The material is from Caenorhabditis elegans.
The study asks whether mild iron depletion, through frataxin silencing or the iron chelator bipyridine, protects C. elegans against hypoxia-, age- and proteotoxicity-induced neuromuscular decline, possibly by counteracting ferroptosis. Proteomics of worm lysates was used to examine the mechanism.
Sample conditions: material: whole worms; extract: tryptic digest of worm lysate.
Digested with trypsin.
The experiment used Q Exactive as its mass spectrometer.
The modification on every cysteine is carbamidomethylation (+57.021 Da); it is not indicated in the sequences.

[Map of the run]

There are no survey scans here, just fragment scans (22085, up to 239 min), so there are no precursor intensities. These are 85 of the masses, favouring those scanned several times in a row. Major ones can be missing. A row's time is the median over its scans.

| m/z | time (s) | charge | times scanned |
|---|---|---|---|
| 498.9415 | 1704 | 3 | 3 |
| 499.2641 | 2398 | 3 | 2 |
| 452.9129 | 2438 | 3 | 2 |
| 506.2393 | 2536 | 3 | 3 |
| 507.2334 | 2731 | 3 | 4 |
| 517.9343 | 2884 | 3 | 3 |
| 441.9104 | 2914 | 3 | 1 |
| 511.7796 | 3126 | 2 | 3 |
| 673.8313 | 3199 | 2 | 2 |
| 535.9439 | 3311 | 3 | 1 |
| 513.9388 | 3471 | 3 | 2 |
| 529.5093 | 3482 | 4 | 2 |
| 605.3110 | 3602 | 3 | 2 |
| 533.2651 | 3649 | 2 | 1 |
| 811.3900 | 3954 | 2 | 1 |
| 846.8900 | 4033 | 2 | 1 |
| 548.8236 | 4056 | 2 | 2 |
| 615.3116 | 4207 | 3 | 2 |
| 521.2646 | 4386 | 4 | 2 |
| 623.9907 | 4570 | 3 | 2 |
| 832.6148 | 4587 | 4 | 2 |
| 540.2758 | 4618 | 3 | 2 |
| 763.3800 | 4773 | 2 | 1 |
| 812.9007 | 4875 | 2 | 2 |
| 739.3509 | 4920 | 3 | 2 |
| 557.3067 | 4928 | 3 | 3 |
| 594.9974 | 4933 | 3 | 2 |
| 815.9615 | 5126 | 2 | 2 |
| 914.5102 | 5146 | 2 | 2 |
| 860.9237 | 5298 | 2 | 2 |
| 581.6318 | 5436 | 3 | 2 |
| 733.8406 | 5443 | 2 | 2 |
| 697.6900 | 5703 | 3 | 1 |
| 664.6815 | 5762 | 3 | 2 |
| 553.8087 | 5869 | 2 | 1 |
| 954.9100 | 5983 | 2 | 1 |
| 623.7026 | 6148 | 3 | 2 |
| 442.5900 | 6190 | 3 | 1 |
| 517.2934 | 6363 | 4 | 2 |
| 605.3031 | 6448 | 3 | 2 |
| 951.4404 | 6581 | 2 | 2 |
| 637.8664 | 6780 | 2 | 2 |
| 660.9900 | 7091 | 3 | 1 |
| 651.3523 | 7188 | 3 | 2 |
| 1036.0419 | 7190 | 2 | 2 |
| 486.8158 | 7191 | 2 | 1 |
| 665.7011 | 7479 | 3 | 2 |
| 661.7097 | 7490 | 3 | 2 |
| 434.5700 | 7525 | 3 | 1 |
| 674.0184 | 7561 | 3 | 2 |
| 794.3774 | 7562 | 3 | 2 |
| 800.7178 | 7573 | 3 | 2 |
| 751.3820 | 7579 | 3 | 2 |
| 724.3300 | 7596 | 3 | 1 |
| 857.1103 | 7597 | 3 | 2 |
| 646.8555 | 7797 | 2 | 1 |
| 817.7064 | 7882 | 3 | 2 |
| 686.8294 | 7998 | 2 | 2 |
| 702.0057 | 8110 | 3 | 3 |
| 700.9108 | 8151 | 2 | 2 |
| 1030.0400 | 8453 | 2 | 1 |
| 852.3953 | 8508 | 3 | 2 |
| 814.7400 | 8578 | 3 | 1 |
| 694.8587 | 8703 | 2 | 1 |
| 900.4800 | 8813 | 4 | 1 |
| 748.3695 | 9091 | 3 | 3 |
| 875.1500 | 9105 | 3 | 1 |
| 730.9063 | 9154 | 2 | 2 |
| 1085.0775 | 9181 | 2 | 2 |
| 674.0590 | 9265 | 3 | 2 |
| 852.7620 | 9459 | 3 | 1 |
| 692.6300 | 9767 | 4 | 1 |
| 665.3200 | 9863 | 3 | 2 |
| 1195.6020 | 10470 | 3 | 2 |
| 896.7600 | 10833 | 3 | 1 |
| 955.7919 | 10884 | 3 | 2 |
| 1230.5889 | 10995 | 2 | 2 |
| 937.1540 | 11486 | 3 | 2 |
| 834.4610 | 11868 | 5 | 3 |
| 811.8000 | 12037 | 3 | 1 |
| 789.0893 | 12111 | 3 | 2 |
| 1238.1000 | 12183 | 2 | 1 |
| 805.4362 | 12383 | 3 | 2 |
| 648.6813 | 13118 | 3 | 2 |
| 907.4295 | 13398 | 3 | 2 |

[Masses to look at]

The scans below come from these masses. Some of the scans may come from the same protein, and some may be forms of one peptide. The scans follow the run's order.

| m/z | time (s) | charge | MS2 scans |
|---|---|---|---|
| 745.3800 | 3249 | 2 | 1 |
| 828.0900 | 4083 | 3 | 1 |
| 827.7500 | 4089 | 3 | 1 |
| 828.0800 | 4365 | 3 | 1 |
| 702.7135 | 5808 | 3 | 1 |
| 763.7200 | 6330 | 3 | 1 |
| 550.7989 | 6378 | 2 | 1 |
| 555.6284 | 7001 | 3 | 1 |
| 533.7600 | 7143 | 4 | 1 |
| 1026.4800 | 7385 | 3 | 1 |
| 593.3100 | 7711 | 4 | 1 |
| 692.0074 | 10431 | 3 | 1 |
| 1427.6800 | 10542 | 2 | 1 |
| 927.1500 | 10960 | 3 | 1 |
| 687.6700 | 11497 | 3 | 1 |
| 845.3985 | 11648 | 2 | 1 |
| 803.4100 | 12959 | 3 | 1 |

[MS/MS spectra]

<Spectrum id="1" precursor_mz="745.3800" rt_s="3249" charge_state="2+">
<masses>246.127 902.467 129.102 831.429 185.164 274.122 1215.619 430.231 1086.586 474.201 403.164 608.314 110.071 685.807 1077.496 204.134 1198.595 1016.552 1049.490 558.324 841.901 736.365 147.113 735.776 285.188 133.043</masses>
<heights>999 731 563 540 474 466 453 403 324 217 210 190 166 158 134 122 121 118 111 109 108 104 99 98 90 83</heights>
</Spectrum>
Peak identities: 831.429 y7; 902.467 y8; 1086.586 y10; 1215.619 y11; 608.314 y11++; 274.122 b2; 403.164 b3; 474.201 b4; 1198.595 y11-NH3; 133.043 a1; 246.127 a2; 736.365 p-NH3++
Peptide: CIEALAGNEDKIR picked at isotope +1 (confidence 0.90)
Source protein: Receptor-mediated endocytosis 1 isoform II (Q7KFZ3)

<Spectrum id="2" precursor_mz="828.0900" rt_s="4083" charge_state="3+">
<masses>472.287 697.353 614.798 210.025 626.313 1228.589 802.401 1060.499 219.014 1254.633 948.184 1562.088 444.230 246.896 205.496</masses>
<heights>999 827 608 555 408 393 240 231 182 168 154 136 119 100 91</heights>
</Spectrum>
Peak identities: 472.287 y4; 802.401 y8; 1060.499 y11; 1228.589 y13; 614.798 y13++; 444.230 b4; 626.313 PKEEAA internal
Peptide: LMAQIPKEEAAAPAGSNGSADPTVR picked at isotope +1 (confidence 0.55)
Source protein: Receptor-mediated endocytosis 1 isoform II (Q7KFZ3), if the peptide is right

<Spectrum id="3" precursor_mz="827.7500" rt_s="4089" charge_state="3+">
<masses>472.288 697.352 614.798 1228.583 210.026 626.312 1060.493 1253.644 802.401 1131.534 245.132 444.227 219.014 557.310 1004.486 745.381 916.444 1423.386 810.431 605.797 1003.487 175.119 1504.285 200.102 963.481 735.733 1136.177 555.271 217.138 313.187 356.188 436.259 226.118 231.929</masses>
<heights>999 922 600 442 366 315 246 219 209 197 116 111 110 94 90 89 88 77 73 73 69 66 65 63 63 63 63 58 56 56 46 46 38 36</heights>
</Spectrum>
Peak identities: 175.119 y1; 472.288 y4; 745.381 y7; 802.401 y8; 916.444 y9; 1003.487 y10; 1060.493 y11; 1131.534 y12; 1228.583 y13; 614.798 y13++; 245.132 b2; 444.227 b4; 557.310 b5; 1253.644 b12; 605.797 y13-H2O++; 217.138 a2; 200.102 AQ internal; 226.118 PAG internal; 313.187 AQI internal; 626.312 PKEEAA internal
Peptide: LMAQIPKEEAAAPAGSNGSADPTVR (confidence 0.99)
Source protein: Receptor-mediated endocytosis 1 isoform II (Q7KFZ3)

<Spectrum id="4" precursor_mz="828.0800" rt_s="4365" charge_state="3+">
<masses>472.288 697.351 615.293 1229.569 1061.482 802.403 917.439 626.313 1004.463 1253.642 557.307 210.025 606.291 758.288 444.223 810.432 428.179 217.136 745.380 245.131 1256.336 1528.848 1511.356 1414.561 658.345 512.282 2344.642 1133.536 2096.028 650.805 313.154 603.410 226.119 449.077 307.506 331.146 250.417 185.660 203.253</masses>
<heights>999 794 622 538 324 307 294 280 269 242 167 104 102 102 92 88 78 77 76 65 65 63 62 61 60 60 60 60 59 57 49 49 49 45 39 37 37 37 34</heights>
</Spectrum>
Compared with scan 3, this peptide measures about 0.99 Da heavier. The peaks in common include scan 3's b2, b4, b5, b12, y4, y7 and y8. Moved by the same mass, divided by the ion's charge: that scan's y9 to 917.439, y10 to 1004.463, y11 to 1061.482, y13 to 1229.569, y13++ to 615.293.
Peak identities: 472.288 y4; 658.345 y6; 745.380 y7; 802.403 y8; 917.439 y9; 1004.463 y10; 1061.482 y11; 1229.569 y13; 615.293 y13++; 650.805 y14++; 245.131 b2; 444.223 b4; 557.307 b5; 1253.642 b12; 606.291 y13-H2O++; 217.136 a2; 226.119 PAG internal; 626.313 PKEEAA internal
Peptide: LMAQIPKEEAAAPAGSN[Deamidated]GSADPTVR (confidence 0.99)
Source protein: Receptor-mediated endocytosis 1 isoform II (Q7KFZ3)

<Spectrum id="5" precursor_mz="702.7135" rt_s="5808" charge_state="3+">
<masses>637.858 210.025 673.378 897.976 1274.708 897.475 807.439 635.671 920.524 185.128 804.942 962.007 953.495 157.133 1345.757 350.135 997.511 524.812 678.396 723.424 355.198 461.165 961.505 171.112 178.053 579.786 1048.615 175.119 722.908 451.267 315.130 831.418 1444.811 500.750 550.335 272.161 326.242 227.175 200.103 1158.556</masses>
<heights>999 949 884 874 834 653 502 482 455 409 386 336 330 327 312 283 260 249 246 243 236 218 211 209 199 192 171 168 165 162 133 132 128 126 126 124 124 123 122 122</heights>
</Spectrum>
Peak identities: 175.119 y1; 451.267 y3; 550.335 y4; 678.396 y5; 807.439 y6; 920.524 y7; 1048.615 y8; 524.812 y8++; 1274.708 y10; 637.858 y10++; 1345.757 y11; 673.378 y11++; 1444.811 y12; 722.908 y12++; 897.475 y15++; 961.505 y16++; 185.128 b2; 157.133 a2; 171.112 VA internal; 200.103 AQ internal; 315.130 QGE internal; 350.135 GEY internal; 355.198 PEK internal; 897.976 y15++ 13C; 962.007 y16++ 13C
Peptide: LAQGEYVAPEKIEQVYIR (confidence 0.99)
Source protein: Long-chain-fatty-acid--CoA ligase (acs-5, Q9XWD1)

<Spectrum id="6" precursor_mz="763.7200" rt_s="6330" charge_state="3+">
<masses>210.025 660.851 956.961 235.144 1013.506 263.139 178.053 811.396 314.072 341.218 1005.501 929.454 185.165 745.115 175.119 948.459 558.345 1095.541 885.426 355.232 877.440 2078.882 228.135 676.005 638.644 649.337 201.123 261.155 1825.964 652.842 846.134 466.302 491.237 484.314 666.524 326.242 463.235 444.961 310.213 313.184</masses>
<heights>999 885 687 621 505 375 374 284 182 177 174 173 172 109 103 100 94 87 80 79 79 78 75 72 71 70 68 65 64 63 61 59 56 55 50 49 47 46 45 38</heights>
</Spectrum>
Peak identities: 175.119 y1; 558.345 y4; 660.851 y10++; 811.396 y12++; 956.961 y15++; 1013.506 y16++; 676.005 y16+++; 263.139 b2; 948.459 y15-NH3++; 649.337 b6-H2O; 235.144 a2; 228.135 LN internal
Peptide: VYLGSFWDHPLHYDLNRR picked at isotope +1 (confidence 0.90)
Source protein: Receptor-mediated endocytosis 1 isoform II (Q7KFZ3)

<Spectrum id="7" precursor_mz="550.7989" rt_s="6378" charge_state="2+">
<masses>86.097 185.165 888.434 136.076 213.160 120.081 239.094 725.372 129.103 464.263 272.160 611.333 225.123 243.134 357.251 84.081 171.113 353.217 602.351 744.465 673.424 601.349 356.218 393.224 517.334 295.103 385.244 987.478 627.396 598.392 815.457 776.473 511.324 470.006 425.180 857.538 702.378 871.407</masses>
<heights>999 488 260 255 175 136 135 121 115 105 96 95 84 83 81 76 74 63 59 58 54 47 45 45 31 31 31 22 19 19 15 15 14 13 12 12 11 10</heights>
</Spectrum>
Peak identities: 393.224 y3; 464.263 y4; 611.333 y5; 725.372 y6; 888.434 y7; 213.160 b2; 871.407 y7-NH3; 185.165 a2; 425.180 YNF internal; 86.097 imm L/I; 120.081 imm F; 136.076 imm Y
Peptide: LVYNFAFAR (confidence 0.99)
Source protein: Long-chain-fatty-acid--CoA ligase (acs-5, Q9XWD1)

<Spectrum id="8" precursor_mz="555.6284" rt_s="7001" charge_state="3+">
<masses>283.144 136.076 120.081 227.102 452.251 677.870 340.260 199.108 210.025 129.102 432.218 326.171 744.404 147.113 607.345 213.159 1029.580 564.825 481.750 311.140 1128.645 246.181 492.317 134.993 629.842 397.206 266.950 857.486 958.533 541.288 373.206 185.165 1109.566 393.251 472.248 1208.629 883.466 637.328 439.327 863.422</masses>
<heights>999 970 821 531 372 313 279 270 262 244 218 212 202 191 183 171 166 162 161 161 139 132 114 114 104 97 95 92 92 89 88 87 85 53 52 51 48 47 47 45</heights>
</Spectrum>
Peak identities: 147.113 y1; 246.181 y2; 393.251 y3; 492.317 y4; 607.345 y5; 744.404 y6; 857.486 y7; 958.533 y8; 1029.580 y9; 1128.645 y10; 564.825 y10++; 677.870 y12++; 452.251 y12+++; 311.140 b2; 129.102 y1-H2O; 283.144 a2; 199.108 PE-CO internal; 227.102 PE internal; 326.171 PEV internal; 397.206 PEVA internal; 120.081 imm F; 136.076 imm Y
Peptide: FYPEVATLHDVFVK (confidence 0.99)
Source protein: Long-chain-fatty-acid--CoA ligase (acs-5, Q9XWD1)

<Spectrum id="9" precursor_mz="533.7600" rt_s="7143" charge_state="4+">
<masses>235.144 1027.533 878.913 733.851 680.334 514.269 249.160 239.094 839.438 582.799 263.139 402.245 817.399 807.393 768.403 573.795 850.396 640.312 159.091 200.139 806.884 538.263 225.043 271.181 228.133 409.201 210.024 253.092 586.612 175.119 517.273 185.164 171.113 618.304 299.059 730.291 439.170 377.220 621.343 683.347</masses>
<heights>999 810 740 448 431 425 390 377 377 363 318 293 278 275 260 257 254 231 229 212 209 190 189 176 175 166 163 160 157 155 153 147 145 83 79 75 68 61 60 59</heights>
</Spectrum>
Peak identities: 175.119 y1; 402.245 y3; 517.273 y4; 680.334 y5; 817.399 y6; 409.201 y6++; 1027.533 y8; 514.269 y8++; 582.799 y9++; 640.312 y10++; 806.884 y12++; 538.263 y12+++; 850.396 y13++; 878.913 y14++; 263.139 b2; 573.795 y9-H2O++; 235.144 a2; 171.113 LG internal; 200.139 LN-CO internal; 228.133 LN internal; 253.092 DH internal; 439.170 WDH internal; 159.091 imm W; 807.393 y12++ 13C
Peptide: VYLGSFWDHPLHYDLNR (confidence 0.90)
Source protein: Receptor-mediated endocytosis 1 isoform II (Q7KFZ3)

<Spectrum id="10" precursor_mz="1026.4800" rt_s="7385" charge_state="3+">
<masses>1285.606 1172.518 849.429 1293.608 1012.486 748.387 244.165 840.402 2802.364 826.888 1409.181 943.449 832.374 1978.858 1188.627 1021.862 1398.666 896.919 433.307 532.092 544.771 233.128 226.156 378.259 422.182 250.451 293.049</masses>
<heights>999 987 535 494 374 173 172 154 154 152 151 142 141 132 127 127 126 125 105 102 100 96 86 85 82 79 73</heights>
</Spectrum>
Peak identities: 244.165 y2; 748.387 y8; 849.429 y9; 1012.486 y10; 1172.518 y11; 1285.606 y12; 1398.666 y13; 1409.181 y25++; 840.402 b14++; 896.919 b15++; 226.156 y2-H2O; 233.128 a2
Peptide: YPFTNNLPKPDDNYIICYTSGTTGTPK (confidence 0.90)
Source protein: Long-chain-fatty-acid--CoA ligase (acs-5, Q9XWD1)

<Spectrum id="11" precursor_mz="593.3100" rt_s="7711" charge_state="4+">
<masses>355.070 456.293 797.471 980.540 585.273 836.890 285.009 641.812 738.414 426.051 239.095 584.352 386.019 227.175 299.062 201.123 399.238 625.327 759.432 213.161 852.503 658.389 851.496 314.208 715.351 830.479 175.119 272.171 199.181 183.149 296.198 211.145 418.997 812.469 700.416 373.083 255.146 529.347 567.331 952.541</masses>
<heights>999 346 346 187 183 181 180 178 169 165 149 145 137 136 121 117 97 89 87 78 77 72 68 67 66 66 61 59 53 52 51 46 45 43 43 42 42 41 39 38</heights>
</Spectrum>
Peak identities: 175.119 y1; 272.171 y2; 456.293 y4; 584.352 y5; 812.469 y7; 585.273 b9++; 641.812 b10++; 715.351 b11++; 836.890 b13++; 255.146 y2-NH3; 567.331 y5-NH3
Peptide: RLFQDEQHDLFQDLQALPR picked at isotope +1 (confidence 0.99)
Source protein: Receptor-mediated endocytosis 1 isoform II (Q7KFZ3)

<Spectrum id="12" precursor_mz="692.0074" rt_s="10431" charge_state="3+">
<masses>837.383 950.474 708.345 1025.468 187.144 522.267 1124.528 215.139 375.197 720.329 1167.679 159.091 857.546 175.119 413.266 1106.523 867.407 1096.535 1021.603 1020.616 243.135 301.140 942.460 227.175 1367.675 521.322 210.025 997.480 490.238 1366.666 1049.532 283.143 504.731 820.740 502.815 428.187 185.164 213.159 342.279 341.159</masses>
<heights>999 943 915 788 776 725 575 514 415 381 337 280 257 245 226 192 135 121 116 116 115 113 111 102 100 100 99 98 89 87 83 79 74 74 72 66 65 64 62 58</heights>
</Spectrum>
Peak identities: 175.119 y1; 375.197 y3; 522.267 y4; 708.345 y5; 837.383 y6; 950.474 y7; 1049.532 y8; 720.329 b6; 867.407 b7; 1025.468 b9; 1124.528 b10; 1366.666 b12; 504.731 b9-NH3++; 1106.523 b10-H2O; 1096.535 a10; 185.164 VL-CO internal; 213.159 VL internal; 215.139 LE-CO internal; 243.135 LE internal; 159.091 imm W; 1367.675 b12 13C
Peptide: IDRGYDFTGVLEWFAER (confidence 0.99)
Source protein: Receptor-mediated endocytosis 1 isoform II (Q7KFZ3)

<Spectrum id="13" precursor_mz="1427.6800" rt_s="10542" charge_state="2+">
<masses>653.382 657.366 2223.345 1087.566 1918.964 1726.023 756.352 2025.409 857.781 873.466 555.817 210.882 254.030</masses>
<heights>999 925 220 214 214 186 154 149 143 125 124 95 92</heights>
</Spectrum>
Peak identities: 657.366 y6; 1087.566 y10; 1918.964 y18
Peptide: TAELFDEEGFLQTGDIGEMLPNGTIR picked at isotope +1 (confidence 0.60)
Source protein: Long-chain-fatty-acid--CoA ligase (acs-5, Q9XWD1), if the peptide is right

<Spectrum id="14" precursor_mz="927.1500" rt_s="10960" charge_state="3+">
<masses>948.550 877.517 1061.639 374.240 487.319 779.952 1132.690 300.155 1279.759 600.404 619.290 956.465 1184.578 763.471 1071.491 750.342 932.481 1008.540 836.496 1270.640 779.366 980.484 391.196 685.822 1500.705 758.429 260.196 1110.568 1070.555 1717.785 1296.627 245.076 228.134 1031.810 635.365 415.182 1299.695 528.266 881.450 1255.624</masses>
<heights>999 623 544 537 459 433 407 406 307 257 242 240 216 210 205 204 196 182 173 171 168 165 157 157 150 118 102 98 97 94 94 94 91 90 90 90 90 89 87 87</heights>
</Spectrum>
Peak identities: 260.196 y2; 374.240 y3; 487.319 y4; 600.404 y5; 763.471 y6; 877.517 y7; 948.550 y8; 1061.639 y9; 1132.690 y10; 1279.759 y11; 300.155 b3; 528.266 b5; 956.465 b9; 1184.578 b11; 1255.624 b12; 685.822 b13++; 750.342 b14++; 1717.785 b16; 228.134 IN internal; 245.076 DE internal; 391.196 NYL internal; 415.182 ADID internal
Peptide: LADIDKDGQLDADEFALANYLINLK picked at isotope +1 (confidence 0.99)
Source protein: Receptor-mediated endocytosis 1 isoform II (Q7KFZ3)

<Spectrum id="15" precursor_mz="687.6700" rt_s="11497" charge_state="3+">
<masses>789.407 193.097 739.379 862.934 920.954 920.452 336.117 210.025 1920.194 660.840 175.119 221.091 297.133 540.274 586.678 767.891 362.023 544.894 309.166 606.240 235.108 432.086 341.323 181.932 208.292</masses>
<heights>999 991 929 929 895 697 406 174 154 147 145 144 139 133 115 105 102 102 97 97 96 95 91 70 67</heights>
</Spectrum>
Peak identities: 175.119 y1; 660.840 y10++; 789.407 y13++; 862.934 y14++; 920.452 y15++; 221.091 b2; 336.117 b3; 193.097 a2; 920.954 y15++ 13C
Peptide: GYDFTGVLEWFAERVDR picked at isotope +1 (confidence 0.90)
Source protein: Receptor-mediated endocytosis 1 isoform II (Q7KFZ3)

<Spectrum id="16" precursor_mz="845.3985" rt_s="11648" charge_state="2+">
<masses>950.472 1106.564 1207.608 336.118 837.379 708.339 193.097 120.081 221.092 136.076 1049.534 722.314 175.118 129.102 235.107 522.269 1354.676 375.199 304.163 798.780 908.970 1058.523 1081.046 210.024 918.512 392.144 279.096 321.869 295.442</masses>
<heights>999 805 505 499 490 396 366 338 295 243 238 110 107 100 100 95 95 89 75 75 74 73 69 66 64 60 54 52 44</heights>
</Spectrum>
Against scan 12, this peptide measures about 384.22 Da lighter. Shared peaks include scan 12's y1, y3, y4, y5, y6, y7 and y8. Shifted by that mass: scan 12's b6 to 336.118 (b3 here).
Peak identities: 175.118 y1; 304.163 y2; 375.199 y3; 522.269 y4; 708.339 y5; 837.379 y6; 950.472 y7; 1049.534 y8; 1106.564 y9; 1207.608 y10; 1354.676 y11; 221.092 b2; 336.118 b3; 722.314 b7-H2O; 193.097 a2; 279.096 YD internal; 120.081 imm F; 136.076 imm Y
Peptide: GYDFTGVLEWFAER (confidence 0.99)
Source protein: Receptor-mediated endocytosis 1 isoform II (Q7KFZ3)

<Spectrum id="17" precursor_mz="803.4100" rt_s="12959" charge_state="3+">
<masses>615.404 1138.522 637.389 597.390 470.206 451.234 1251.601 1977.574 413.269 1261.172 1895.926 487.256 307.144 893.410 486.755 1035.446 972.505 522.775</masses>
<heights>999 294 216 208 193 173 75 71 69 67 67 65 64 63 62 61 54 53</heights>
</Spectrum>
Peak identities: 307.144 y2; 470.206 y3; 893.410 y6; 1138.522 y9; 1251.601 y10; 972.505 b10
Peptide: TNETALTVAAAILGSTYFLYCK picked at isotope +1 (confidence 0.90)
Source protein: Long-chain-fatty-acid--CoA ligase (acs-5, Q9XWD1)

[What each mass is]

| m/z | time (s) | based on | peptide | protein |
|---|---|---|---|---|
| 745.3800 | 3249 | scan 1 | CIEALAGNEDKIR picked at isotope +1 | Receptor-mediated endocytosis 1 isoform II (Q7KFZ3) |
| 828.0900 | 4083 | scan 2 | LMAQIPKEEAAAPAGSNGSADPTVR picked at isotope +1 (uncertain) | Receptor-mediated endocytosis 1 isoform II (Q7KFZ3), if the peptide is right |
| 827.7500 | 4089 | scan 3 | LMAQIPKEEAAAPAGSNGSADPTVR | Receptor-mediated endocytosis 1 isoform II (Q7KFZ3) |
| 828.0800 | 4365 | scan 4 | LMAQIPKEEAAAPAGSN[Deamidated]GSADPTVR | Receptor-mediated endocytosis 1 isoform II (Q7KFZ3) |
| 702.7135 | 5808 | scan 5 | LAQGEYVAPEKIEQVYIR | acs-5 |
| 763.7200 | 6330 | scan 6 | VYLGSFWDHPLHYDLNRR picked at isotope +1 | Receptor-mediated endocytosis 1 isoform II (Q7KFZ3) |
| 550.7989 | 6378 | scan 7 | LVYNFAFAR | acs-5 |
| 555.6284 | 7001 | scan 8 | FYPEVATLHDVFVK | acs-5 |
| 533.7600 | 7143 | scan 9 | VYLGSFWDHPLHYDLNR | Receptor-mediated endocytosis 1 isoform II (Q7KFZ3) |
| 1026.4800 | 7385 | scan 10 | YPFTNNLPKPDDNYIICYTSGTTGTPK | acs-5 |
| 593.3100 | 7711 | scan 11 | RLFQDEQHDLFQDLQALPR picked at isotope +1 | Receptor-mediated endocytosis 1 isoform II (Q7KFZ3) |
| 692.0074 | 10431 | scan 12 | IDRGYDFTGVLEWFAER | Receptor-mediated endocytosis 1 isoform II (Q7KFZ3) |
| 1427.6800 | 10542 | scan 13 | TAELFDEEGFLQTGDIGEMLPNGTIR picked at isotope +1 (uncertain) | acs-5, if the peptide is right |
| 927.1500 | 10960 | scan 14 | LADIDKDGQLDADEFALANYLINLK picked at isotope +1 | Receptor-mediated endocytosis 1 isoform II (Q7KFZ3) |
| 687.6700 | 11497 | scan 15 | GYDFTGVLEWFAERVDR picked at isotope +1 | Receptor-mediated endocytosis 1 isoform II (Q7KFZ3) |
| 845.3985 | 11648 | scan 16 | GYDFTGVLEWFAER | Receptor-mediated endocytosis 1 isoform II (Q7KFZ3) |
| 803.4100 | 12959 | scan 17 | TNETALTVAAAILGSTYFLYCK picked at isotope +1 | acs-5 |

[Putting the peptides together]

- Scans 1, 3, 4, 6, 9, 11, 12, 14, 15 and 16: 9 peptides of Receptor-mediated endocytosis 1 isoform II (Q7KFZ3). These scans cover residues 445-464, 483-495, 532-567, 673-697 and 776-800 of its 835 residues. Scan 2 may belong here too.
- Scans 5, 7, 8, 10 and 17: 5 peptides of Long-chain-fatty-acid--CoA ligase (acs-5, Q9XWD1). These scans cover residues 2-23, 68-81, 241-267, 375-383 and 549-566 of its 687 residues. Scan 13 may belong here too.